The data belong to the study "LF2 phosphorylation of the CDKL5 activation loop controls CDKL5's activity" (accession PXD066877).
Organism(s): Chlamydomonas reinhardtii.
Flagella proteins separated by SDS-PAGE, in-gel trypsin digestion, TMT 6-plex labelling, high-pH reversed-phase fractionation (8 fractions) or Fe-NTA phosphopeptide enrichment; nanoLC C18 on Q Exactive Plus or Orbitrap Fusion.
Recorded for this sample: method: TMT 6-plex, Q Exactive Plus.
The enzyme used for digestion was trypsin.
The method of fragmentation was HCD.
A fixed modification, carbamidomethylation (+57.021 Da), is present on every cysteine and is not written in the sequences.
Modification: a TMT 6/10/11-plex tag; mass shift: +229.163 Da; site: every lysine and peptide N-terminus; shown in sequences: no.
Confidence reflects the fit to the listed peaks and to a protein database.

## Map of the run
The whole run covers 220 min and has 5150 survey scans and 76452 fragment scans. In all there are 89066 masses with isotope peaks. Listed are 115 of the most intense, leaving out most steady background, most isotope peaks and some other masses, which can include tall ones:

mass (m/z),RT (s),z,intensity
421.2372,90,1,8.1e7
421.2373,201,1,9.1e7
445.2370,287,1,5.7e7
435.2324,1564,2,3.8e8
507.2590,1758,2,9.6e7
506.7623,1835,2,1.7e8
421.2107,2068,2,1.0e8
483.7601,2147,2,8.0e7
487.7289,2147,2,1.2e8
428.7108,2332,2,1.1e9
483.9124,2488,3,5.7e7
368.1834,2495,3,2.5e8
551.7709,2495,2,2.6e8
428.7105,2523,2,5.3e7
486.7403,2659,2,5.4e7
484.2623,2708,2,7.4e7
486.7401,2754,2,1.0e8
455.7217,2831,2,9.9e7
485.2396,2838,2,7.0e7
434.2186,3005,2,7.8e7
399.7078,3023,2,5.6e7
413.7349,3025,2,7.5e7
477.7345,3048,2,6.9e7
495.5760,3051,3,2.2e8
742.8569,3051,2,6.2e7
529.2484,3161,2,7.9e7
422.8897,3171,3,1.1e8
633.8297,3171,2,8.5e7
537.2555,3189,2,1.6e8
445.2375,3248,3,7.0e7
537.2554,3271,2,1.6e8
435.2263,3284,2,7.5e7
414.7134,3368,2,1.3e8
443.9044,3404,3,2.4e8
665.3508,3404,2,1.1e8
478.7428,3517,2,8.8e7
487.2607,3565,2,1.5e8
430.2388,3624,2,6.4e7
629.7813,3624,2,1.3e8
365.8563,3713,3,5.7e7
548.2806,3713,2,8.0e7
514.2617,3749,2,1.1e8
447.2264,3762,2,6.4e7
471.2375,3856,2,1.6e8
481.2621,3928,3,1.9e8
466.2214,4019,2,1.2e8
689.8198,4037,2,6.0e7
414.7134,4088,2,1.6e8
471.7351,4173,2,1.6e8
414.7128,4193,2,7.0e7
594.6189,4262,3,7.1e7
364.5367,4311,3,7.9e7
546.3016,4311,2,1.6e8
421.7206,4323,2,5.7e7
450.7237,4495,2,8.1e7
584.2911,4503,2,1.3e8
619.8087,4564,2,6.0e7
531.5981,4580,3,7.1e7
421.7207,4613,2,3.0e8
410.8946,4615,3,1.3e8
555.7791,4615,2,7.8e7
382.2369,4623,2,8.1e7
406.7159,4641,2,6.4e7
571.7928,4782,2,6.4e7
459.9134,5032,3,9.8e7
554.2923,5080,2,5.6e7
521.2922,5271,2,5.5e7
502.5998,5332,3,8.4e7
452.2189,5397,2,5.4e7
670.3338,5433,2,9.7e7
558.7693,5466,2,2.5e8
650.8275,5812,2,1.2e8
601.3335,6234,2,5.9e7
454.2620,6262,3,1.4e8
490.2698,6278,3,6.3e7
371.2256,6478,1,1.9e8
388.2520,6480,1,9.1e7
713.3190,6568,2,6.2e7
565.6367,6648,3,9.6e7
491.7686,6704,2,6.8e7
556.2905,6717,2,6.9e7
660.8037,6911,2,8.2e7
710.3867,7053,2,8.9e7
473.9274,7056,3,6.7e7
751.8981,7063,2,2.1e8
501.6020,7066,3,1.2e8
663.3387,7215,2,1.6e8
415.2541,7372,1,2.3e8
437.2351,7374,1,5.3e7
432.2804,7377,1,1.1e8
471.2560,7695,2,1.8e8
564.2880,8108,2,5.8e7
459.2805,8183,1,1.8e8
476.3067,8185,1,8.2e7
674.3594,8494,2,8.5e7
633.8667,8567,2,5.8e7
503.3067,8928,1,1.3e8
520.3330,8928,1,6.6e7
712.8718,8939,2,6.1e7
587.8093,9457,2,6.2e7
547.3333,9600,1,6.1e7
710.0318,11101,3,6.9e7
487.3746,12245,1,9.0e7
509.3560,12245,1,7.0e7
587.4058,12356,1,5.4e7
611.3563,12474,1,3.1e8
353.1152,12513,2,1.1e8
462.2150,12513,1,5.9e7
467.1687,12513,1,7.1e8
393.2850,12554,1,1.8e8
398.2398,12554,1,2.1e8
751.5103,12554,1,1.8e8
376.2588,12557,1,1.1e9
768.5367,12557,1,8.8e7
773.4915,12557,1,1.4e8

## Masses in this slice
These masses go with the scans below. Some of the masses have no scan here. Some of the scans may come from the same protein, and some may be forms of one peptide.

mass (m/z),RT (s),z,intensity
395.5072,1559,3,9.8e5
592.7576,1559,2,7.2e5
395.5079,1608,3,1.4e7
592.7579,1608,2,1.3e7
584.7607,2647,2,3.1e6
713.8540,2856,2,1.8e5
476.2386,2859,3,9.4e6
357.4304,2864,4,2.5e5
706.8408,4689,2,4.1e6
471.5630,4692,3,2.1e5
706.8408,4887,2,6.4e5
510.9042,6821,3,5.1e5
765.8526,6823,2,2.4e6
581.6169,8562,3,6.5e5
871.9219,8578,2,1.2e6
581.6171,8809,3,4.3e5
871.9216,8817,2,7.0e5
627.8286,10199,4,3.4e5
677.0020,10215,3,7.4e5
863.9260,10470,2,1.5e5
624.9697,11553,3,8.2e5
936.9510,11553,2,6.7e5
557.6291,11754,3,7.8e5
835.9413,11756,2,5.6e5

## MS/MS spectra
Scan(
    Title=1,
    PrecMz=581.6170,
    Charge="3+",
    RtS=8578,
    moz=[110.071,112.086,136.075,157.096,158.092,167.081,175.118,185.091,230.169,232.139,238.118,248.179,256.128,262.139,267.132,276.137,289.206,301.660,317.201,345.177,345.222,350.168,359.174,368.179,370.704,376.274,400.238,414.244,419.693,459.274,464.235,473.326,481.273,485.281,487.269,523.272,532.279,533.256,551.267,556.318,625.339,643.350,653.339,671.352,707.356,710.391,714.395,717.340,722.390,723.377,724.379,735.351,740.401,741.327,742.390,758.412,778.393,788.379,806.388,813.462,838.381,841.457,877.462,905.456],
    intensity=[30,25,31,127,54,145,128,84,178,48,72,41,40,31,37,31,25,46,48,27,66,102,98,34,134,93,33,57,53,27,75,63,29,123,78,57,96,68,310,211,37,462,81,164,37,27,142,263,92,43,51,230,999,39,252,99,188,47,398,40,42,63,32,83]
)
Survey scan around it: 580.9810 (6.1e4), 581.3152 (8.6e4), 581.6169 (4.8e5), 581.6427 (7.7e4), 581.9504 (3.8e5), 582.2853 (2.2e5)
Labelled peaks: 175.118 -> y1 +R; 232.139 -> y2 +G; 345.222 -> y3 +L; 741.327 -> y7; 838.381 -> y8 +P; 419.693 -> y8++; 317.201 -> b1 +S; 464.235 -> b2 +M[Oxidation]; 551.267 -> b3 +S; 735.351 -> b5 +PS; 806.388 -> b6 +A; 905.456 -> b7 +V; 158.092 -> y1-NH3; 414.244 -> y4-H3PO4; 485.281 -> y5-H3PO4; 556.318 -> y6-H3PO4; 643.350 -> y7-H3PO4; 740.401 -> y8-H3PO4; 370.704 -> y8-H3PO4++; 400.238 -> b2-CH4SO; 487.269 -> b3-CH4SO; 533.256 -> b3-H2O; 671.352 -> b5-CH4SO; 717.340 -> b5-H2O; 742.390 -> b6-CH4SO; 788.379 -> b6-H2O; 841.457 -> b7-CH4SO; 289.206 -> a1; 523.272 -> a3; 707.356 -> a5; 778.393 -> a6; 877.462 -> a7; 157.096 -> int SP-CO; 167.081 -> int SP-H2O; 185.091 -> int SP; 238.118 -> int PSA-H2O; 256.128 -> int PSA; 112.086 -> imm R-NH3; 230.169 -> intact tag
Assignment: SM[Oxidation]SPSAVPSAAS[Phospho]LGR (99%)
From: Flagellar associated protein (CHLRE_12g536600v5, A0A2K3D574)

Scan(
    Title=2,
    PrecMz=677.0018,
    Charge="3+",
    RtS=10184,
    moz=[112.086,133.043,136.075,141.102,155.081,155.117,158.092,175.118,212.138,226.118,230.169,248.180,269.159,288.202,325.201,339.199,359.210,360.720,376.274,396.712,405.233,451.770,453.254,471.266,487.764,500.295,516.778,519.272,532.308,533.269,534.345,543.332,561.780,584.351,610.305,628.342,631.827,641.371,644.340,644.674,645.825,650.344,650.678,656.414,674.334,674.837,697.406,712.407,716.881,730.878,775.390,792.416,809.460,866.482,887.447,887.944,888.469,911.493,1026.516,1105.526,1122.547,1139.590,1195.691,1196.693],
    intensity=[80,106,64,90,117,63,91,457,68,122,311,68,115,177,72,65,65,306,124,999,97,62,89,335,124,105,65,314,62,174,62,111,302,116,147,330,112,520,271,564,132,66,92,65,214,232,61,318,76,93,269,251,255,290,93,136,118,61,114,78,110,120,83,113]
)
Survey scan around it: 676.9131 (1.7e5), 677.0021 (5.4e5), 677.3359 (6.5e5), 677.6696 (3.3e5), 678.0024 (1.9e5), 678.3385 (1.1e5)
Labelled peaks: 175.118 -> y1 +R; 288.202 -> y2 +L; 339.199 -> b3++ +RYQ; 792.416 -> b4 +D; 396.712 -> b4++; 453.254 -> b5++ +L; 533.269 -> b6++ +C; 1122.547 -> b7 +G; 561.780 -> b7++; 610.305 -> b8++ +P; 645.825 -> b9++ +A; 674.334 -> b10++ +G; 730.878 -> b11++ +L; 158.092 -> y1-NH3; 471.266 -> y5-H3PO4; 584.351 -> y6-H3PO4; 641.371 -> y7-H3PO4; 712.407 -> y8-H3PO4; 809.460 -> y9-H3PO4; 405.233 -> y9-H3PO4++; 866.482 -> y10-H3PO4; 1026.516 -> y11-H3PO4; 1139.590 -> y12-H3PO4; 532.308 -> b2-NH3; 775.390 -> b4-NH3; 888.469 -> b5-NH3; 1105.526 -> b7-NH3; 644.340 -> precursor-H3PO4+++; 155.081 -> int GP; 226.118 -> int GPA; 112.086 -> imm R-NH3; 133.043 -> imm C(cam); 136.075 -> imm Y; 230.169 -> intact tag; 644.674 -> precursor-H3PO4+++ M+1; 674.837 -> b10++ M+1
Assignment: RYQDLCGPAGLGGS[Phospho]LR (99%)
From: Flagellar associated protein (CHLRE_12g536600v5, A0A2K3D574)
Looks chimeric with: ELALYSAK [z=2] - 376.274 -> y1; 534.345 -> y3; 543.332 -> b3; 656.414 -> b4; 697.406 -> y4

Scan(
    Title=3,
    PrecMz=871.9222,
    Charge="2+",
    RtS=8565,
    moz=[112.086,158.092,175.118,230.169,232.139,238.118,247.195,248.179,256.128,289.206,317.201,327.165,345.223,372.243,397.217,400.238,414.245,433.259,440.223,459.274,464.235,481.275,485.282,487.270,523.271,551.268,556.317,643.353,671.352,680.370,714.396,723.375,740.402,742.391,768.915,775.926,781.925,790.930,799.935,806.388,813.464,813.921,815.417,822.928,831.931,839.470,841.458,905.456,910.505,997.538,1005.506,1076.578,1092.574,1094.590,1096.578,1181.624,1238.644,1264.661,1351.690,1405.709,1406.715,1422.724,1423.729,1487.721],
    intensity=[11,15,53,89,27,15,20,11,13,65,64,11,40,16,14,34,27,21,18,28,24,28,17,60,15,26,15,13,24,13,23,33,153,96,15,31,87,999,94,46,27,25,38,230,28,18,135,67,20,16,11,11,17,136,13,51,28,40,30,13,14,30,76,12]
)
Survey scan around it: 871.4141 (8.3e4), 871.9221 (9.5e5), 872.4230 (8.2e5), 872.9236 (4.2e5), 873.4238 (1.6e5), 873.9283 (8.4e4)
The same neutral mass as scan 1, at another charge and at about the same time. The peaks in common include scan 1's b1, b2, b3, b6, b7, y1, y2 and y3.
Labelled peaks: 175.118 -> y1 +R; 232.139 -> y2 +G; 345.223 -> y3 +L; 317.201 -> b1 +S; 464.235 -> b2 +M[Oxidation]; 551.268 -> b3 +S; 806.388 -> b6 +PSA; 905.456 -> b7 +V; 158.092 -> y1-NH3; 414.245 -> y4-H3PO4; 485.282 -> y5-H3PO4; 556.317 -> y6-H3PO4; 643.353 -> y7-H3PO4; 740.402 -> y8-H3PO4; 839.470 -> y9-H3PO4; 910.505 -> y10-H3PO4; 997.538 -> y11-H3PO4; 1094.590 -> y12-H3PO4; 1181.624 -> y13-H3PO4; 400.238 -> b2-CH4SO; 487.270 -> b3-CH4SO; 671.352 -> b5-CH4SO; 742.391 -> b6-CH4SO; 841.458 -> b7-CH4SO; 1096.578 -> b10-CH4SO; 289.206 -> a1; 523.271 -> a3; 822.928 -> precursor-H3PO4++; 238.118 -> int PSA-H2O; 256.128 -> int PSA; 327.165 -> int PSAA; 112.086 -> imm R-NH3; 230.169 -> intact tag
Assignment: SM[Oxidation]SPSAVPSAAS[Phospho]LGR (99%)
From: Flagellar associated protein (CHLRE_12g536600v5, A0A2K3D574)

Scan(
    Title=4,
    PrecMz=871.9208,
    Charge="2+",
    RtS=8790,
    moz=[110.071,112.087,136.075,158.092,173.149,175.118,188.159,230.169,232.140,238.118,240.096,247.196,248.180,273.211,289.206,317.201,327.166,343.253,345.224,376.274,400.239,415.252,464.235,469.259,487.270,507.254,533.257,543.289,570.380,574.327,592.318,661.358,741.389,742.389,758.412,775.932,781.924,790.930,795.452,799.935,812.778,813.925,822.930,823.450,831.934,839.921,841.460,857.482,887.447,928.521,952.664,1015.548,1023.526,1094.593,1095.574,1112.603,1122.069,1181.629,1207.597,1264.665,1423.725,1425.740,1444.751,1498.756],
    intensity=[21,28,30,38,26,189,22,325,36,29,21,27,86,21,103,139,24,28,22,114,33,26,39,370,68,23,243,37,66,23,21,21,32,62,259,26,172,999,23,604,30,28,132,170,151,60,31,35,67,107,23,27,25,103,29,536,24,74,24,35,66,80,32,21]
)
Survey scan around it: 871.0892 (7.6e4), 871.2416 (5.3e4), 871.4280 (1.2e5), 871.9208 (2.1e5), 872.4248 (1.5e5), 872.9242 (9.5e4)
The same neutral mass as scan 1, at another charge, but 4 min later. A modification may sit on another residue here, which would move the fragments between the two sites. Recurring here: scan 1's b1, b2, y1, y2 and y3.
Labelled peaks: 175.118 -> y1 +R; 232.140 -> y2 +G; 345.224 -> y3 +L; 574.327 -> y6 +AAS; 661.358 -> y7 +S; 758.412 -> y8 +P; 857.482 -> y9 +V; 928.521 -> y10 +A; 1015.548 -> y11 +S; 1112.603 -> y12 +P; 317.201 -> b1 +S; 464.235 -> b2 +M[Oxidation]; 158.092 -> y1-NH3; 741.389 -> y8-NH3; 1094.593 -> y12-H2O; 1095.574 -> y12-NH3; 1181.629 -> y13-H3PO4; 400.239 -> b2-CH4SO; 533.257 -> b3-H3PO4; 887.447 -> b7-H3PO4; 289.206 -> a1; 822.930 -> precursor-H3PO4++; 839.921 -> precursor-CH4SO++; 327.166 -> int PSAA; 112.087 -> imm R-NH3; 230.169 -> intact tag
Assignment: SM[Oxidation]S[Phospho]PSAVPSAASLGR (99%)
From: Flagellar associated protein (CHLRE_12g536600v5, A0A2K3D574)

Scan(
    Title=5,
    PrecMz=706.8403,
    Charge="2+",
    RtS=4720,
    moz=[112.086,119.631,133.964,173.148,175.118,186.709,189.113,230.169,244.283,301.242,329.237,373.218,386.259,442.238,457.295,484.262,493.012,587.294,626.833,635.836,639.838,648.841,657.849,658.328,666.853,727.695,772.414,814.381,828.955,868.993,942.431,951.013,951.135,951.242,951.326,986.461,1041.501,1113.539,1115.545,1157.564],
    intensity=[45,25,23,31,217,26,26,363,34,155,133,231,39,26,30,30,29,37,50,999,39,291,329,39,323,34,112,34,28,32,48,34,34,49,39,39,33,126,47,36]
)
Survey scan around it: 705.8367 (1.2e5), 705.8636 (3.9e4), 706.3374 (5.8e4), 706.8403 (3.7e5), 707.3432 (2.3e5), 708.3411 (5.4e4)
Labelled peaks: 175.118 -> y1 +R; 373.218 -> y3 +PT; 329.237 -> b1 +V; 386.259 -> b2 +G; 457.295 -> b3 +A; 772.414 -> b8; 442.238 -> y4-H3PO4; 986.461 -> y12-H3PO4; 301.242 -> a1; 657.849 -> precursor-H3PO4++; 112.086 -> imm R-NH3; 230.169 -> intact tag
Assignment: VGAGGGGSTS[Phospho]PTR (95%)
From: Flagellar associated protein (CHLRE_12g536600v5, A0A2K3D574)

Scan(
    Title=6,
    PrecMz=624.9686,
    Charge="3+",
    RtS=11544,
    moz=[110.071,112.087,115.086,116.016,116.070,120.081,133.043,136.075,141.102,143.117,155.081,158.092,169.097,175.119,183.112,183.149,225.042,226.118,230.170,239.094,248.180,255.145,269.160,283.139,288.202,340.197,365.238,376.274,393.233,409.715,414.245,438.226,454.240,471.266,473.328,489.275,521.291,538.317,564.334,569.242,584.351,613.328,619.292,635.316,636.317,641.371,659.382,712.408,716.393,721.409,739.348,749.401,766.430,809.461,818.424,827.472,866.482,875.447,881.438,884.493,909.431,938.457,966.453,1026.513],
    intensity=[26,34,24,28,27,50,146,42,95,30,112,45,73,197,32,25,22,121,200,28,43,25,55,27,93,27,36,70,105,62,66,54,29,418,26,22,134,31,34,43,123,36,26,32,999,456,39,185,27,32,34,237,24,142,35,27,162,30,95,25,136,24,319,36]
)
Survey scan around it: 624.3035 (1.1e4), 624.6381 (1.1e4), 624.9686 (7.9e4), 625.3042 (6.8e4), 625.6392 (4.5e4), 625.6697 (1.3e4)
Compared with scan 2, the neutral mass is about 156.10 Da lighter. Recurring here: that scan's y1 and y2. Moved by the same mass: scan 2's b4 to 636.317 (b3 here), b7 to 966.453 (b6 here).
Labelled peaks: 175.119 -> y1 +R; 288.202 -> y2 +L; 569.242 -> y5 +GGS[Phospho]; 739.348 -> y7 +GL; 619.292 -> y12++; 393.233 -> b1 +Y; 521.291 -> b2 +Q; 636.317 -> b3 +D; 749.401 -> b4 +L; 909.431 -> b5 +C; 966.453 -> b6 +G; 158.092 -> y1-NH3; 414.245 -> y4-H3PO4; 471.266 -> y5-H3PO4; 584.351 -> y6-H3PO4; 641.371 -> y7-H3PO4; 712.408 -> y8-H3PO4; 809.461 -> y9-H3PO4; 866.482 -> y10-H3PO4; 1026.513 -> y11-H3PO4; 365.238 -> a1; 721.409 -> a4; 881.438 -> a5; 938.457 -> a6; 141.102 -> int PA-CO; 155.081 -> int GP; 169.097 -> int PA; 226.118 -> int GPA; 283.139 -> int GPAG; 112.087 -> imm R-NH3; 133.043 -> imm C(cam); 136.075 -> imm Y; 230.170 -> intact tag
Assignment: YQDLCGPAGLGGS[Phospho]LR (99%)
From: Flagellar associated protein (CHLRE_12g536600v5, A0A2K3D574)

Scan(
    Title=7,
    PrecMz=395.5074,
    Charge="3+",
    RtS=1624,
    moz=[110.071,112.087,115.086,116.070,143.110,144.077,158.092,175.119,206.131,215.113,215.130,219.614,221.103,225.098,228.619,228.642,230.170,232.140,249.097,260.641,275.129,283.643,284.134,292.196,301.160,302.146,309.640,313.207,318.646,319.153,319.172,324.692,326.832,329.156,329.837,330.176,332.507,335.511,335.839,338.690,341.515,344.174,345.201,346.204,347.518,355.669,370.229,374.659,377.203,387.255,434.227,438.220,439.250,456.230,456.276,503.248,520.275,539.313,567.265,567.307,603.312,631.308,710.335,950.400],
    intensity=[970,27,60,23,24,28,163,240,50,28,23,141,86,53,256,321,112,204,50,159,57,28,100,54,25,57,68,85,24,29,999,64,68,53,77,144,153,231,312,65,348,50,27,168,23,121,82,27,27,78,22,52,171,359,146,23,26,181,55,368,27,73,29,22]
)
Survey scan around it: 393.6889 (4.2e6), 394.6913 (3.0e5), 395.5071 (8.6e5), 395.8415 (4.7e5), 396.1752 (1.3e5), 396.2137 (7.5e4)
Labelled peaks: 175.119 -> y1 +R; 232.140 -> y2 +G; 319.172 -> y3 +S; 456.230 -> y4 +H; 228.619 -> y4++; 377.203 -> b1 +M[Oxidation]; 434.227 -> b2 +G; 158.092 -> y1-NH3; 215.113 -> y2-NH3; 301.160 -> y3-H2O; 302.146 -> y3-NH3; 438.220 -> y4-H2O; 219.614 -> y4-H2O++; 567.265 -> y5-NH3; 283.643 -> y5-H2O++; 284.134 -> y5-NH3++; 710.335 -> y7-H3PO4; 355.669 -> y7-H3PO4++; 370.229 -> b2-CH4SO; 503.248 -> b3-H3PO4; 631.308 -> b4-H3PO4; 225.098 -> int HS; 110.071 -> imm H; 112.087 -> imm R-NH3; 230.170 -> intact tag
Assignment: M[Oxidation]GS[Phospho]QHSGR (99%)
From: Flagellar associated protein (CHLRE_12g536600v5, A0A2K3D574)

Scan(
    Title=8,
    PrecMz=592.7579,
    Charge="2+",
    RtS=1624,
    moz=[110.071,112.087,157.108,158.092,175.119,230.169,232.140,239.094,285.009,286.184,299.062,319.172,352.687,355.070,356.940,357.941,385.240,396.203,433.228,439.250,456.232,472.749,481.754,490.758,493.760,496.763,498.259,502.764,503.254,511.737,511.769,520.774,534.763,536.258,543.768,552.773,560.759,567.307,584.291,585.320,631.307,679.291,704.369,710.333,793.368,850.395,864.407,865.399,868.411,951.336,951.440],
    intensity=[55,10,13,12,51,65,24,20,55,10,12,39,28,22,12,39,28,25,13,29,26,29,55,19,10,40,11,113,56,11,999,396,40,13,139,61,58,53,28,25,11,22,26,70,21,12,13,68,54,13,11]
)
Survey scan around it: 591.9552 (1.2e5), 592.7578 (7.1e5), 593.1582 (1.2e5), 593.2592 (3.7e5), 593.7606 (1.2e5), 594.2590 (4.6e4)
The same neutral mass as scan 7, at another charge and at about the same time. Recurring here: scan 7's y1, y2, y3 and y4.
Labelled peaks: 175.119 -> y1 +R; 232.140 -> y2 +G; 319.172 -> y3 +S; 456.232 -> y4 +H; 584.291 -> y5 +Q; 157.108 -> y1-H2O; 158.092 -> y1-NH3; 710.333 -> y7-H3PO4; 631.307 -> b4-H3PO4; 543.768 -> precursor-H3PO4++; 560.759 -> precursor-CH4SO++; 110.071 -> imm H; 112.087 -> imm R-NH3; 230.169 -> intact tag
Assignment: M[Oxidation]GS[Phospho]QHSGR (99%)
From: Flagellar associated protein (CHLRE_12g536600v5, A0A2K3D574)

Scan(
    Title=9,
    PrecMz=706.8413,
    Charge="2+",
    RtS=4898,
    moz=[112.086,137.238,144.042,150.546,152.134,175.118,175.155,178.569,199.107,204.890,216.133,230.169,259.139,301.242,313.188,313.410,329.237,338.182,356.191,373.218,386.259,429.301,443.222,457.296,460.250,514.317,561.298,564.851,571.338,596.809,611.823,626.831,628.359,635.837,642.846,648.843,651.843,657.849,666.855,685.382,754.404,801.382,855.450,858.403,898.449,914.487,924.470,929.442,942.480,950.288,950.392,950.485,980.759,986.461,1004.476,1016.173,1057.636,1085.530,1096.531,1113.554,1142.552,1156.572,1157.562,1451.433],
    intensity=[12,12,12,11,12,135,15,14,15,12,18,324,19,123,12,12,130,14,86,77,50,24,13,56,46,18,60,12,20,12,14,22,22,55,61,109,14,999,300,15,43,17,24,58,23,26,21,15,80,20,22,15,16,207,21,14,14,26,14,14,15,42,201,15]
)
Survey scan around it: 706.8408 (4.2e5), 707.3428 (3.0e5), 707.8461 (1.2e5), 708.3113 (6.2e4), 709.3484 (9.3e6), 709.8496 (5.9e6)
The same precursor as scan 5, but 3 min later. A modification may sit on another residue here, which would move the fragments between the two sites. Shared peaks include scan 5's b1, b2, b3, y1 and y3.
Labelled peaks: 175.118 -> y1 +R; 373.218 -> y3 +PT; 460.250 -> y4 +S; 561.298 -> y5 +T; 329.237 -> b1 +V; 386.259 -> b2 +G; 457.296 -> b3 +A; 514.317 -> b4 +G; 571.338 -> b5 +G; 628.359 -> b6 +G; 685.382 -> b7 +G; 259.139 -> y2-NH3; 356.191 -> y3-NH3; 443.222 -> y4-NH3; 801.382 -> y9-H3PO4; 858.403 -> y10-H3PO4; 929.442 -> y11-H3PO4; 986.461 -> y12-H3PO4; 754.404 -> b8-H3PO4; 855.450 -> b9-H3PO4; 942.480 -> b10-H3PO4; 301.242 -> a1; 429.301 -> a3; 657.849 -> precursor-H3PO4++; 199.107 -> int PT; 112.086 -> imm R-NH3; 230.169 -> intact tag
Assignment: VGAGGGGS[Phospho]TSPTR (98%)
From: Flagellar associated protein (CHLRE_12g536600v5, A0A2K3D574)

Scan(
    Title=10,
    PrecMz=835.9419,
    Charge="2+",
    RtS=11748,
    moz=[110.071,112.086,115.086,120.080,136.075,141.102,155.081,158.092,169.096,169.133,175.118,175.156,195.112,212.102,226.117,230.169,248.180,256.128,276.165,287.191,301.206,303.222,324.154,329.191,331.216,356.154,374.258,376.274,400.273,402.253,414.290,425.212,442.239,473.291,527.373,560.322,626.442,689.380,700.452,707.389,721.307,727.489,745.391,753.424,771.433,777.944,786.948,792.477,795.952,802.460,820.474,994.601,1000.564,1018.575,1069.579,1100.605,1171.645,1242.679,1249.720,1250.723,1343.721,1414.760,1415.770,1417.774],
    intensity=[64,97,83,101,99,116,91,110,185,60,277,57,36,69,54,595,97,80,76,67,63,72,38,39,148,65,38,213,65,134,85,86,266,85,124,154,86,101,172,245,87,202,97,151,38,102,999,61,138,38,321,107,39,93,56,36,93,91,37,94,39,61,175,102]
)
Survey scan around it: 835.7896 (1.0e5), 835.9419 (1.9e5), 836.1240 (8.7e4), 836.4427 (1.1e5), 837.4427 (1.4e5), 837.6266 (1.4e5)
Labelled peaks: 175.118 -> y1 +R; 276.165 -> y2 +T; 331.216 -> b1 +T; 402.253 -> b2 +A; 473.291 -> b3 +A; 560.322 -> b4 +S; 707.389 -> b5 +F; 820.474 -> b6 +L; 1018.575 -> b8 +PT; 158.092 -> y1-NH3; 442.239 -> y4-H3PO4; 753.424 -> y7-H3PO4; 1100.605 -> y10-H3PO4; 1171.645 -> y11-H3PO4; 1242.679 -> y12-H3PO4; 689.380 -> b5-H2O; 802.460 -> b6-H2O; 1000.564 -> b8-H2O; 303.222 -> a1; 374.258 -> a2; 792.477 -> a6; 786.948 -> precursor-H3PO4++; 112.086 -> imm R-NH3; 120.080 -> imm F; 230.169 -> intact tag
Assignment: TAASFLPTIPS[Phospho]TR (95%)
From: Flagellar associated protein (CHLRE_12g536600v5, A0A2K3D574)

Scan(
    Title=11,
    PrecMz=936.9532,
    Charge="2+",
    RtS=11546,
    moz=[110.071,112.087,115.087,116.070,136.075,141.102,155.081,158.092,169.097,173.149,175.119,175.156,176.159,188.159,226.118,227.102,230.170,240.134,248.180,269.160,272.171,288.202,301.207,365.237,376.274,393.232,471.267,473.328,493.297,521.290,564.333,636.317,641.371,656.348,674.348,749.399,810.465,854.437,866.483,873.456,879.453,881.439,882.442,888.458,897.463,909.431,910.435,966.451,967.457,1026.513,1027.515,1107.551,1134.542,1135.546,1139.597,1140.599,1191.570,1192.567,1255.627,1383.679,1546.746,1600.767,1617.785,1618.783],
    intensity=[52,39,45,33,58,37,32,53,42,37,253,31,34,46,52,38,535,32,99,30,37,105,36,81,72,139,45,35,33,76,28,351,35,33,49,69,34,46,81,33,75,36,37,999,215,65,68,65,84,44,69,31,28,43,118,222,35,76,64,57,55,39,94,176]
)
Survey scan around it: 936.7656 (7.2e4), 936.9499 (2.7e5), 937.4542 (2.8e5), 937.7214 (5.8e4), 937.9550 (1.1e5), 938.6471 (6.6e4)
Same neutral mass as scan 6, at another charge and at about the same time. Shared peaks include scan 6's b1, b2, b3, b4, b5, b6, y1 and y2.
Labelled peaks: 175.119 -> y1 +R; 288.202 -> y2 +L; 393.232 -> b1 +Y; 521.290 -> b2 +Q; 636.317 -> b3 +D; 749.399 -> b4 +L; 909.431 -> b5 +C; 966.451 -> b6 +G; 1134.542 -> b8 +PA; 1191.570 -> b9 +G; 158.092 -> y1-NH3; 471.267 -> y5-H3PO4; 641.371 -> y7-H3PO4; 866.483 -> y10-H3PO4; 1026.513 -> y11-H3PO4; 1139.597 -> y12-H3PO4; 365.237 -> a1; 493.297 -> a2; 881.439 -> a5; 226.118 -> int GPA; 112.087 -> imm R-NH3; 136.075 -> imm Y; 230.170 -> intact tag; 882.442 -> a5 M+1; 910.435 -> b5 M+1
Assignment: YQDLCGPAGLGGS[Phospho]LR (90%)
From: Flagellar associated protein (CHLRE_12g536600v5, A0A2K3D574)

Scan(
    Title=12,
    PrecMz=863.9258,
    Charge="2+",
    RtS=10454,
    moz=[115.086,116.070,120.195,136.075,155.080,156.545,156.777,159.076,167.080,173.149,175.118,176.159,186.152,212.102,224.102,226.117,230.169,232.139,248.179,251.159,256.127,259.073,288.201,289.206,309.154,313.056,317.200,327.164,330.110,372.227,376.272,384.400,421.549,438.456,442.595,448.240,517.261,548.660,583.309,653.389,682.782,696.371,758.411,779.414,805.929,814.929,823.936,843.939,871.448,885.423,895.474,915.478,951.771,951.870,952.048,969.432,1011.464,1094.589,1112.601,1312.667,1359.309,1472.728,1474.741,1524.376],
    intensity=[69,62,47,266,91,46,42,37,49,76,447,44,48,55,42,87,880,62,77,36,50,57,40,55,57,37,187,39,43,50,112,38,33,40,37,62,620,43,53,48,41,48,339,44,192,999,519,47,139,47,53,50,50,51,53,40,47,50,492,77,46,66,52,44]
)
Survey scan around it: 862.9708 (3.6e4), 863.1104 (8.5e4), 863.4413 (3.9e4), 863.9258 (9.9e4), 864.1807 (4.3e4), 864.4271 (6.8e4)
Compared with scan 4, the neutral mass is about 15.99 Da lighter. Recurring here: scan 4's b1, y1, y2, y8 and y12. Moved by the same mass: scan 4's b2 to 448.240.
Labelled peaks: 175.118 -> y1 +R; 232.139 -> y2 +G; 758.411 -> y8; 1112.601 -> y12; 317.200 -> b1 +S; 448.240 -> b2 +M; 969.432 -> b7; 1094.589 -> y12-H2O; 1312.667 -> y14-H3PO4; 517.261 -> b3-H3PO4; 871.448 -> b7-H3PO4; 289.206 -> a1; 814.929 -> precursor-H3PO4++; 159.076 -> int SA; 256.127 -> int PSA; 327.164 -> int PSAA; 230.169 -> intact tag
Assignment: SMS[Phospho]PSAVPSAASLGR (90%)
From: Flagellar associated protein (CHLRE_12g536600v5, A0A2K3D574)

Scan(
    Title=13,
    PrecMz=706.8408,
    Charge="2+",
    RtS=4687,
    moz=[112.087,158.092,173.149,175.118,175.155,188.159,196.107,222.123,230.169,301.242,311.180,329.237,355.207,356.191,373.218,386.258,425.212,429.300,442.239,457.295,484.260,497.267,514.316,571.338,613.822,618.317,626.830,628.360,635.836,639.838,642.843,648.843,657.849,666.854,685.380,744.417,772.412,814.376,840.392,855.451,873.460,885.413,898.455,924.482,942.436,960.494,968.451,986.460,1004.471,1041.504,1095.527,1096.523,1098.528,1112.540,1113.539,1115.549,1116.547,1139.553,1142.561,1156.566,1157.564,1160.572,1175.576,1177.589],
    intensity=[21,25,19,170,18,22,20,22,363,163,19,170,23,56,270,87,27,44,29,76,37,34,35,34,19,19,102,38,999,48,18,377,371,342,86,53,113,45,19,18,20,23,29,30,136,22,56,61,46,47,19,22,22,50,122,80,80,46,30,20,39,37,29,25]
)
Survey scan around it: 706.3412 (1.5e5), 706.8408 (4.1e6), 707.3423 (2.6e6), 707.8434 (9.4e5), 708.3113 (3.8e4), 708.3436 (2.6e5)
Same precursor as scan 5. Shared peaks include that scan's b1, b2, b3, b8, y1 and y3.
Labelled peaks: 175.118 -> y1 +R; 373.218 -> y3 +PT; 329.237 -> b1 +V; 386.258 -> b2 +G; 457.295 -> b3 +A; 514.316 -> b4 +G; 571.338 -> b5 +G; 628.360 -> b6 +G; 685.380 -> b7 +G; 772.412 -> b8 +S; 873.460 -> b9 +T; 158.092 -> y1-NH3; 355.207 -> y3-H2O; 356.191 -> y3-NH3; 442.239 -> y4-H3PO4; 986.460 -> y12-H3PO4; 855.451 -> b9-H2O; 301.242 -> a1; 429.300 -> a3; 744.417 -> a8; 657.849 -> precursor-H3PO4++; 112.087 -> imm R-NH3; 230.169 -> intact tag
Assignment: VGAGGGGSTS[Phospho]PTR (98%)
From: Flagellar associated protein (CHLRE_12g536600v5, A0A2K3D574)

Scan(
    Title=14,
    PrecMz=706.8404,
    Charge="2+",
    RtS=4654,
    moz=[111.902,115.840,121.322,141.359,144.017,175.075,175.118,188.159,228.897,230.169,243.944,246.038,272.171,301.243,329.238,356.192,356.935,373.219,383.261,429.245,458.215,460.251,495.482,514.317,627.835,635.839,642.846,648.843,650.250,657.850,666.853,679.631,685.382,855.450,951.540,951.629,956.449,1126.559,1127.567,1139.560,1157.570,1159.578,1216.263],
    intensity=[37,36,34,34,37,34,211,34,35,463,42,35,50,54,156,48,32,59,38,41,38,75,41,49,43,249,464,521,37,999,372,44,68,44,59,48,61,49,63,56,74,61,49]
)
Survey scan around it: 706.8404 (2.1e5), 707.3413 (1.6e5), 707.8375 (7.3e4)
The same precursor as scan 5. A modification may sit on another residue here, which would move the fragments between the two sites. Shared peaks include scan 5's b1, y1 and y3.
Labelled peaks: 175.118 -> y1 +R; 373.219 -> y3 +PT; 460.251 -> y4 +S; 329.238 -> b1 +V; 514.317 -> b4 +GAG; 685.382 -> b7 +GGG; 356.192 -> y3-NH3; 855.450 -> b9-H3PO4; 301.243 -> a1; 657.850 -> precursor-H3PO4++; 230.169 -> intact tag
Assignment: VGAGGGGST[Phospho]SPTR (55%); else VGAGGGGS[Phospho]TSPTR (40%)
From: Flagellar associated protein (CHLRE_12g536600v5, A0A2K3D574)

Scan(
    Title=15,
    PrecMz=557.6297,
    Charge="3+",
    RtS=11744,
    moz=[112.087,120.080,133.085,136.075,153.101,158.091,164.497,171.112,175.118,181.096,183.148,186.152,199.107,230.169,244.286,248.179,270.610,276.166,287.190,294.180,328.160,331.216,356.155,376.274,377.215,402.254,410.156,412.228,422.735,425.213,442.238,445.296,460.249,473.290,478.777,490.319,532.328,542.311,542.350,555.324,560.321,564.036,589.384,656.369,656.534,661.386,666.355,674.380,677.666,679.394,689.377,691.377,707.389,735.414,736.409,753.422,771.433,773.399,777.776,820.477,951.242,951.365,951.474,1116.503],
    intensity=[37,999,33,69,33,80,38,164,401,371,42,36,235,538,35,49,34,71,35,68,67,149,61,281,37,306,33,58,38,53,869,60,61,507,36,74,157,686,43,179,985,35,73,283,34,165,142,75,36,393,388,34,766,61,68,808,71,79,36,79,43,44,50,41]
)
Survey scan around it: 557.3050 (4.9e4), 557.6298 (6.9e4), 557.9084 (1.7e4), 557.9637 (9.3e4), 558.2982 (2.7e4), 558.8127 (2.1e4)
Same neutral mass as scan 10, in a different charge state and at about the same time. The peaks in common include that scan's b1, b2, b3, b4, b5, b6, y1 and y2.
Labelled peaks: 175.118 -> y1 +R; 276.166 -> y2 +T; 270.610 -> y4++ +PS[Phospho]; 331.216 -> b1 +T; 402.254 -> b2 +A; 473.290 -> b3 +A; 560.321 -> b4 +S; 707.389 -> b5 +F; 820.477 -> b6 +L; 158.091 -> y1-NH3; 442.238 -> y4-H3PO4; 555.324 -> y5-H3PO4; 656.369 -> y6-H3PO4; 753.422 -> y7-H3PO4; 377.215 -> y7-H3PO4++; 542.311 -> b4-H2O; 689.377 -> b5-H2O; 445.296 -> a3; 532.328 -> a4; 679.394 -> a5; 171.112 -> int PT-CO; 181.096 -> int PT-H2O; 199.107 -> int PT; 112.087 -> imm R-NH3; 120.080 -> imm F; 230.169 -> intact tag
Assignment: TAASFLPTIPS[Phospho]TR (90%)
From: Flagellar associated protein (CHLRE_12g536600v5, A0A2K3D574)

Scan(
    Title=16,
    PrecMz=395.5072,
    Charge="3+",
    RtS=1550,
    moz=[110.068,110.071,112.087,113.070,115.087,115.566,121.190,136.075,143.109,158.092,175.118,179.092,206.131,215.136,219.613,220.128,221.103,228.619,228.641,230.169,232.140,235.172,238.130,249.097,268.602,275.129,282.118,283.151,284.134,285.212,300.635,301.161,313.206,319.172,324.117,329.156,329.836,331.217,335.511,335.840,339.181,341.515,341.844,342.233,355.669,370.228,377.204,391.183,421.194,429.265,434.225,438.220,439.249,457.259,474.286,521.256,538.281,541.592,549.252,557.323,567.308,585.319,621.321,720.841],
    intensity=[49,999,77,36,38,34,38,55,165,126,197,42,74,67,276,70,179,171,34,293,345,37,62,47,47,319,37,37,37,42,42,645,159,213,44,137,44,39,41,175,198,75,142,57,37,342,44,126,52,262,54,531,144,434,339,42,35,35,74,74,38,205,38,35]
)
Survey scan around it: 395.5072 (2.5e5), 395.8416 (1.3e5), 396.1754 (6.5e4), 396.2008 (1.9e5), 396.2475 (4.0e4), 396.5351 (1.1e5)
Same precursor as scan 7. A modification may sit on another residue here, which would move the fragments between the two sites. The peaks in common include that scan's b1, b2, y1 and y2.
Labelled peaks: 175.118 -> y1 +R; 232.140 -> y2 +G; 268.602 -> y4++ +HS[Phospho]; 377.204 -> b1 +M[Oxidation]; 434.225 -> b2 +G; 521.256 -> b3 +S; 158.092 -> y1-NH3; 301.161 -> y3-H3PO4; 438.220 -> y4-H3PO4; 219.613 -> y4-H3PO4++; 324.117 -> y5-NH3++; 355.669 -> y7-H3PO4++; 370.228 -> b2-CH4SO; 457.259 -> b3-CH4SO; 585.319 -> b4-CH4SO; 110.071 -> imm H; 112.087 -> imm R-NH3; 230.169 -> intact tag
Assignment: M[Oxidation]GSQHS[Phospho]GR (99%)
From: Flagellar associated protein (CHLRE_12g536600v5, A0A2K3D574)

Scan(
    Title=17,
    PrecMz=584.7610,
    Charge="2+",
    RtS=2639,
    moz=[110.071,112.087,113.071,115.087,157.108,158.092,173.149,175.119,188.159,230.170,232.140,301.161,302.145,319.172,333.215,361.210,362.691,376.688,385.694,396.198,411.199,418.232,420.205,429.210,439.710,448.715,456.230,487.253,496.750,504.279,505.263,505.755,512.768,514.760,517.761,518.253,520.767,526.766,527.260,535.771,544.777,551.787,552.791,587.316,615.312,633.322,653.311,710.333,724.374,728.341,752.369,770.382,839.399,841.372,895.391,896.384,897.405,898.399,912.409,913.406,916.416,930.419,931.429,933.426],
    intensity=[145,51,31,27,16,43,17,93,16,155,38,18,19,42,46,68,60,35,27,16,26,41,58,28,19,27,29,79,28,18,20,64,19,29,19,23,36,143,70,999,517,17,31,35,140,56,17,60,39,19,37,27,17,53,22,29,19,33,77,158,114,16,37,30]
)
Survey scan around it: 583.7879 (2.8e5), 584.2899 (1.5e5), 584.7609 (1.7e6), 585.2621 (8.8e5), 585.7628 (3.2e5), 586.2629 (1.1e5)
Relative to scan 16, this peptide measures about 15.99 Da lighter. The peaks in common include scan 16's y1 and y2. Shifted by that mass: that scan's b1 to 361.210, b2 to 418.232.
Labelled peaks: 175.119 -> y1 +R; 232.140 -> y2 +G; 319.172 -> y3 +S; 456.230 -> y4 +H; 361.210 -> b1 +M; 418.232 -> b2 +G; 157.108 -> y1-H2O; 158.092 -> y1-NH3; 301.161 -> y3-H2O; 302.145 -> y3-NH3; 653.311 -> y6-H3PO4; 710.333 -> y7-H3PO4; 487.253 -> b3-H3PO4; 615.312 -> b4-H3PO4; 752.369 -> b5-H3PO4; 376.688 -> b5-H3PO4++; 839.399 -> b6-H3PO4; 420.205 -> b6-H3PO4++; 448.715 -> b7-H3PO4++; 333.215 -> a1; 535.771 -> precursor-H3PO4++; 110.071 -> imm H; 112.087 -> imm R-NH3; 230.170 -> intact tag
Assignment: MGS[Phospho]QHSGR (70%); else MGSQHS[Phospho]GR (30%)
From: Flagellar associated protein (CHLRE_12g536600v5, A0A2K3D574)

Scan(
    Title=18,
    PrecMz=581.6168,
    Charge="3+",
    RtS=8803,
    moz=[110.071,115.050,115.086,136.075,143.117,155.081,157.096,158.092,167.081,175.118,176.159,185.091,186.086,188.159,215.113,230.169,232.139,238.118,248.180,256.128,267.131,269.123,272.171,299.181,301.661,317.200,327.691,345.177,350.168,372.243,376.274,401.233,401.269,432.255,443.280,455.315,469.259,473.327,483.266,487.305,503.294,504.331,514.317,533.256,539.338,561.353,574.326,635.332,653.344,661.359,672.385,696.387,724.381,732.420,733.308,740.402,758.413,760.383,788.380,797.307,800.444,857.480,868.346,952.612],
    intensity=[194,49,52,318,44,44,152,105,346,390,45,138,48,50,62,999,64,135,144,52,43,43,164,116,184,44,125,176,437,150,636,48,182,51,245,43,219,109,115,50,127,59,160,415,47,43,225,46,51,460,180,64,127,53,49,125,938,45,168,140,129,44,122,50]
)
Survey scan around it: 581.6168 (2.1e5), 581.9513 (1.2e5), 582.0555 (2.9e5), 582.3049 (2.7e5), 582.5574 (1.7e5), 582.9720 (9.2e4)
The same precursor as scan 1, but 4 min later. A modification may sit on another residue here, which would move the fragments between the two sites. Shared peaks include scan 1's b1, y1 and y2.
Labelled peaks: 175.118 -> y1 +R; 232.139 -> y2 +G; 432.255 -> y4 +SL; 503.294 -> y5 +A; 574.326 -> y6 +A; 661.359 -> y7 +S; 758.413 -> y8 +P; 857.480 -> y9 +V; 317.200 -> b1 +S; 158.092 -> y1-NH3; 215.113 -> y2-NH3; 740.402 -> y8-H2O; 533.256 -> b3-H3PO4; 797.307 -> b5-H2O; 788.380 -> b6-H3PO4; 868.346 -> b6-H2O; 238.118 -> int PSA-H2O; 256.128 -> int PSA; 230.169 -> intact tag
Assignment: SM[Oxidation]S[Phospho]PSAVPSAASLGR (98%)
From: Flagellar associated protein (CHLRE_12g536600v5, A0A2K3D574)

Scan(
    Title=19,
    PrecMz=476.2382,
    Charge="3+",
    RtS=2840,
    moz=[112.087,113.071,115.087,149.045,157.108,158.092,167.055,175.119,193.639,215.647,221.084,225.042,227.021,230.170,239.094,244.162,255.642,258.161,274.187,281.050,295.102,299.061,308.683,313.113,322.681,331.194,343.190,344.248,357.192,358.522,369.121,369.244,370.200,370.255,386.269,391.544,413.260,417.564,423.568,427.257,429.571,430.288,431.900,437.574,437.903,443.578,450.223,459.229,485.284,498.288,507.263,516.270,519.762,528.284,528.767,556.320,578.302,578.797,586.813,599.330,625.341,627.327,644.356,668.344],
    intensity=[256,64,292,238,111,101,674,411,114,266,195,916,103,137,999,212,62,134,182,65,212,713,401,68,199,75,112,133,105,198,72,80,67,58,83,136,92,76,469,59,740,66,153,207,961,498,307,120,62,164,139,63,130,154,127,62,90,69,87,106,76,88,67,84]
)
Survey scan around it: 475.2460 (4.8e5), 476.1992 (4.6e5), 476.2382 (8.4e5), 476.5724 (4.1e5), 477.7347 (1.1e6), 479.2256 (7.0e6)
Labelled peaks: 175.119 -> y1 +R; 274.187 -> y2 +V; 430.288 -> y3 +R; 215.647 -> y3++; 386.269 -> b1 +R; 193.639 -> b1++; 258.161 -> b2++ +E; 644.356 -> b3 +E; 322.681 -> b3++; 157.108 -> y1-H2O; 158.092 -> y1-NH3; 413.260 -> y3-NH3; 528.284 -> y4-NH3; 599.330 -> y5-NH3; 343.190 -> y6-H3PO4++; 498.288 -> b2-NH3; 627.327 -> b3-NH3; 357.192 -> b4-H3PO4++; 450.223 -> b6-H3PO4++; 443.578 -> precursor-H3PO4+++; 112.087 -> imm R-NH3; 230.170 -> intact tag
Assignment: REES[Phospho]ADRVR (99%)
From: Flagellar associated protein (CHLRE_12g536600v5, A0A2K3D574)

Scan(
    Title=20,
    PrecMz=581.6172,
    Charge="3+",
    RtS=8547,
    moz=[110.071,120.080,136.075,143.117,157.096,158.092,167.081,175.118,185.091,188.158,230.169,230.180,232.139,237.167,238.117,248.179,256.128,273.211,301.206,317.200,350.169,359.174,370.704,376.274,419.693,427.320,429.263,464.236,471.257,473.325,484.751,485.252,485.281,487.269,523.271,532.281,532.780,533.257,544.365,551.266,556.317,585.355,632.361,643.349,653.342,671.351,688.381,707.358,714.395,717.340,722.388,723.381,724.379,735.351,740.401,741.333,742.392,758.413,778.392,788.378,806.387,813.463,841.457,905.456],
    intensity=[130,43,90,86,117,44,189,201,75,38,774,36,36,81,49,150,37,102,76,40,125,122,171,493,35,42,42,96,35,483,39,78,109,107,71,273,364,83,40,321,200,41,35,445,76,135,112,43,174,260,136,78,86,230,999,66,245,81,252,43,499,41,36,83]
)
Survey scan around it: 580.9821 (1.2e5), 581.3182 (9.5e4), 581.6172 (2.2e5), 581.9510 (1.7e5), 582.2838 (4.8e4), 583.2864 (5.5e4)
Same neutral mass as scan 3, at another charge and at about the same time. Shared peaks include scan 3's b1, b2, b3, b6, b7, y1 and y2.
Labelled peaks: 175.118 -> y1 +R; 232.139 -> y2 +G; 741.333 -> y7; 419.693 -> y8++ +P; 317.200 -> b1 +S; 464.236 -> b2 +M[Oxidation]; 551.266 -> b3 +S; 735.351 -> b5 +PS; 806.387 -> b6 +A; 905.456 -> b7 +V; 158.092 -> y1-NH3; 485.281 -> y5-H3PO4; 556.317 -> y6-H3PO4; 643.349 -> y7-H3PO4; 740.401 -> y8-H3PO4; 370.704 -> y8-H3PO4++; 487.269 -> b3-CH4SO; 533.257 -> b3-H2O; 671.351 -> b5-CH4SO; 717.340 -> b5-H2O; 742.392 -> b6-CH4SO; 788.378 -> b6-H2O; 841.457 -> b7-CH4SO; 523.271 -> a3; 707.358 -> a5; 778.392 -> a6; 157.096 -> int SP-CO; 167.081 -> int SP-H2O; 185.091 -> int SP; 238.117 -> int PSA-H2O; 256.128 -> int PSA; 230.169 -> intact tag
Assignment: SM[Oxidation]SPSAVPSAAS[Phospho]LGR (98%)
From: Flagellar associated protein (CHLRE_12g536600v5, A0A2K3D574)

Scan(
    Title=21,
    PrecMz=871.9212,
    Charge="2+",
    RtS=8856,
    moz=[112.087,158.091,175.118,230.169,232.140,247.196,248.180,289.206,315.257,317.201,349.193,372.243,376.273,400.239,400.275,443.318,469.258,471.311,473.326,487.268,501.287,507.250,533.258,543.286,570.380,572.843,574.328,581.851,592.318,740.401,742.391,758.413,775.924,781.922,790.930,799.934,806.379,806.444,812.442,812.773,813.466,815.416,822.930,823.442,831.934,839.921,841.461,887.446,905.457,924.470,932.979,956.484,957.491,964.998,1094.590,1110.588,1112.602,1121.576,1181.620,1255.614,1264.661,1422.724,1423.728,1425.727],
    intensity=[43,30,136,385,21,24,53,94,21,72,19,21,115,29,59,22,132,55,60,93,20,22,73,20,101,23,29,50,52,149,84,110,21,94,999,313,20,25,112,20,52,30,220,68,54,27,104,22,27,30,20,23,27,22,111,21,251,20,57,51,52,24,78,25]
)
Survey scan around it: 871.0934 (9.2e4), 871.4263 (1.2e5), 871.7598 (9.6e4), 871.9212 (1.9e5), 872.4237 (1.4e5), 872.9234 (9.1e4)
Same neutral mass as scan 18, in a different charge state. Recurring here: scan 18's b1, y1, y2, y6 and y8.
Labelled peaks: 175.118 -> y1 +R; 232.140 -> y2 +G; 574.328 -> y6; 758.413 -> y8 +PS; 1112.602 -> y12; 317.201 -> b1 +S; 158.091 -> y1-NH3; 740.401 -> y8-H2O; 1094.590 -> y12-H2O; 1181.620 -> y13-H3PO4; 400.239 -> b2-CH4SO; 533.258 -> b3-H3PO4; 887.446 -> b7-H3PO4; 289.206 -> a1; 822.930 -> precursor-H3PO4++; 839.921 -> precursor-CH4SO++; 112.087 -> imm R-NH3; 230.169 -> intact tag
Assignment: SM[Oxidation]S[Phospho]PSAVPSAASLGR (90%); else SM[Oxidation]SPSAVPS[Phospho]AASLGR (5%)
From: Flagellar associated protein (CHLRE_12g536600v5, A0A2K3D574)

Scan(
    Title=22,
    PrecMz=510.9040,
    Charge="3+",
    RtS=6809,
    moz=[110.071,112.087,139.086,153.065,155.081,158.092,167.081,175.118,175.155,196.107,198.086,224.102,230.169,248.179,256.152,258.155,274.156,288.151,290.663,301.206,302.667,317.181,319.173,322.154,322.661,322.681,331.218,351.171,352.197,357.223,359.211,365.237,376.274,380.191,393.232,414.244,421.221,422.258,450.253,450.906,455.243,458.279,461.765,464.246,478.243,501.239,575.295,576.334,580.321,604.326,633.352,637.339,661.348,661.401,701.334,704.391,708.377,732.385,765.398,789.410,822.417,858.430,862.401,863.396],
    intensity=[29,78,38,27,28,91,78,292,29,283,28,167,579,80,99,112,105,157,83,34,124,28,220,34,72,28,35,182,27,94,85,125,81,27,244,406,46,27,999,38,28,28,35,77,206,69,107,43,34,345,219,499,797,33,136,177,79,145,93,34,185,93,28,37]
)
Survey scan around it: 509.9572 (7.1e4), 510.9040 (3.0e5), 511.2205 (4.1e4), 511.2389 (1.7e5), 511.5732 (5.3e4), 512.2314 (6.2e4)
Labelled peaks: 175.118 -> y1 +R; 322.154 -> y2 +M[Oxidation]; 421.221 -> y3 +V; 478.243 -> y4 +G; 575.295 -> y5 +P; 288.151 -> y5++; 393.232 -> b1 +Y; 450.253 -> b2 +G; 604.326 -> b4 +PG; 661.348 -> b5 +G; 732.385 -> b6 +A; 789.410 -> b7 +G; 158.092 -> y1-NH3; 258.155 -> y2-CH4SO; 153.065 -> y2-NH3++; 357.223 -> y3-CH4SO; 414.244 -> y4-CH4SO; 256.152 -> y5-CH4SO++; 322.661 -> y6-H3PO4++; 701.334 -> y7-H3PO4; 351.171 -> y7-H3PO4++; 858.430 -> b8-H3PO4; 365.237 -> a1; 422.258 -> a2; 576.334 -> a4; 633.352 -> a5; 704.391 -> a6; 155.081 -> int GP; 112.087 -> imm R-NH3; 230.169 -> intact tag
Assignment: YGPGGAGS[Phospho]PGVM[Oxidation]R (99%)
From: Flagellar associated protein (CHLRE_12g536600v5, A0A2K3D574)

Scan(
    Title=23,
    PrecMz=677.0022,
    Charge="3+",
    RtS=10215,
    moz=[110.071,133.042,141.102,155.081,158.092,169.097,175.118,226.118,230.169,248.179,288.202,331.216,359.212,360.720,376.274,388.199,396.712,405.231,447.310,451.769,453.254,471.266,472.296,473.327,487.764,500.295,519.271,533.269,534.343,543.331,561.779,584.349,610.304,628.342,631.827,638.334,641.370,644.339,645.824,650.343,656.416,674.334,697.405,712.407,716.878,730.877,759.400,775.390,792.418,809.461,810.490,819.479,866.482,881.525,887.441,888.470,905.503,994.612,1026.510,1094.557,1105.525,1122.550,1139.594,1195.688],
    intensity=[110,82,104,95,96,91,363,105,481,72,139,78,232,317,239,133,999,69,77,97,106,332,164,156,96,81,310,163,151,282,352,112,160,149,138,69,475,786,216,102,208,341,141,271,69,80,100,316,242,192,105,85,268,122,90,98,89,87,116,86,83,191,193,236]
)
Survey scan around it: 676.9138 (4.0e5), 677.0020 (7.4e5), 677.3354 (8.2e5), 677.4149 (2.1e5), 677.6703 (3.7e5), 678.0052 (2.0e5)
The same precursor as scan 2. Shared peaks include scan 2's b7, b7++, b8++, b9++, b10++, b11++, y1 and y2.
Labelled peaks: 175.118 -> y1 +R; 288.202 -> y2 +L; 792.418 -> b4; 396.712 -> b4++; 905.503 -> b5 +L; 453.254 -> b5++; 533.269 -> b6++ +C; 1122.550 -> b7 +G; 561.779 -> b7++; 610.304 -> b8++ +P; 645.824 -> b9++ +A; 674.334 -> b10++ +G; 730.877 -> b11++ +L; 158.092 -> y1-NH3; 471.266 -> y5-H3PO4; 584.349 -> y6-H3PO4; 641.370 -> y7-H3PO4; 712.407 -> y8-H3PO4; 809.461 -> y9-H3PO4; 405.231 -> y9-H3PO4++; 866.482 -> y10-H3PO4; 1026.510 -> y11-H3PO4; 1139.594 -> y12-H3PO4; 775.390 -> b4-NH3; 388.199 -> b4-NH3++; 888.470 -> b5-NH3; 1105.525 -> b7-NH3; 1094.557 -> a7; 644.339 -> precursor-H3PO4+++; 141.102 -> int PA-CO; 155.081 -> int GP; 169.097 -> int PA; 226.118 -> int GPA; 133.042 -> imm C(cam); 230.169 -> intact tag
Assignment: RYQDLCGPAGLGGS[Phospho]LR (99%)
From: Flagellar associated protein (CHLRE_12g536600v5, A0A2K3D574)
Looks chimeric with: ELALYSAK [z=2] - 376.274 -> y1; 447.310 -> y2; 472.296 -> b2; 534.343 -> y3; 543.331 -> b3; 656.416 -> b4; 697.405 -> y4; 810.490 -> y5; 819.479 -> b5; 881.525 -> y6; 994.612 -> y7

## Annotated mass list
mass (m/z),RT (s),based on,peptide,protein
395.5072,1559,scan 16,M[Oxidation]GSQHS[Phospho]GR,Flagellar associated protein (A0A2K3D574)
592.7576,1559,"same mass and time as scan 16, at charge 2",M[Oxidation]GSQHS[Phospho]GR,Flagellar associated protein (A0A2K3D574)
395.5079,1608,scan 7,M[Oxidation]GS[Phospho]QHSGR,Flagellar associated protein (A0A2K3D574)
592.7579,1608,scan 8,M[Oxidation]GS[Phospho]QHSGR,Flagellar associated protein (A0A2K3D574)
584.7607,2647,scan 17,MGS[Phospho]QHSGR (site uncertain),Flagellar associated protein (A0A2K3D574)
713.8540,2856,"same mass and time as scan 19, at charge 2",REES[Phospho]ADRVR,Flagellar associated protein (A0A2K3D574)
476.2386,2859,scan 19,REES[Phospho]ADRVR,Flagellar associated protein (A0A2K3D574)
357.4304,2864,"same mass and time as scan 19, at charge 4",REES[Phospho]ADRVR,Flagellar associated protein (A0A2K3D574)
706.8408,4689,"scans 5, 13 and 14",VGAGGGGSTS[Phospho]PTR,Flagellar associated protein (A0A2K3D574)
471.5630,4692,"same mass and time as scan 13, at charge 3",VGAGGGGSTS[Phospho]PTR,Flagellar associated protein (A0A2K3D574)
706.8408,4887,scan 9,VGAGGGGS[Phospho]TSPTR,Flagellar associated protein (A0A2K3D574)
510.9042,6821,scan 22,YGPGGAGS[Phospho]PGVM[Oxidation]R,Flagellar associated protein (A0A2K3D574)
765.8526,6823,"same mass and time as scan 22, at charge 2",YGPGGAGS[Phospho]PGVM[Oxidation]R,Flagellar associated protein (A0A2K3D574)
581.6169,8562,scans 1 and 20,SM[Oxidation]SPSAVPSAAS[Phospho]LGR,Flagellar associated protein (A0A2K3D574)
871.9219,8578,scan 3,SM[Oxidation]SPSAVPSAAS[Phospho]LGR,Flagellar associated protein (A0A2K3D574)
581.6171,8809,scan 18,SM[Oxidation]S[Phospho]PSAVPSAASLGR,Flagellar associated protein (A0A2K3D574)
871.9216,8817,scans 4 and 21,SM[Oxidation]S[Phospho]PSAVPSAASLGR,Flagellar associated protein (A0A2K3D574)
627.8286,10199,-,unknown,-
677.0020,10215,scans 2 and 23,RYQDLCGPAGLGGS[Phospho]LR,Flagellar associated protein (A0A2K3D574)
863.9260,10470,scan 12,SMS[Phospho]PSAVPSAASLGR,Flagellar associated protein (A0A2K3D574)
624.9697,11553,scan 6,YQDLCGPAGLGGS[Phospho]LR,Flagellar associated protein (A0A2K3D574)
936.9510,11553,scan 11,YQDLCGPAGLGGS[Phospho]LR,Flagellar associated protein (A0A2K3D574)
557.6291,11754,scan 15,TAASFLPTIPS[Phospho]TR,Flagellar associated protein (A0A2K3D574)
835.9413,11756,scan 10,TAASFLPTIPS[Phospho]TR,Flagellar associated protein (A0A2K3D574)

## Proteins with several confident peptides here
- Scans 1, 2, 3, 4, 5, 6, 7, 8, 9, 10, 11, 12, 13, 14, 15, 16, 17, 18, 19, 20, 21, 22 and 23: 8 peptides of Flagellar associated protein (CHLRE_12g536600v5, A0A2K3D574). These scans cover residues 919-927, 1227-1242, 1421-1448, 1469-1481 and 1537-1557 of its 2520 residues.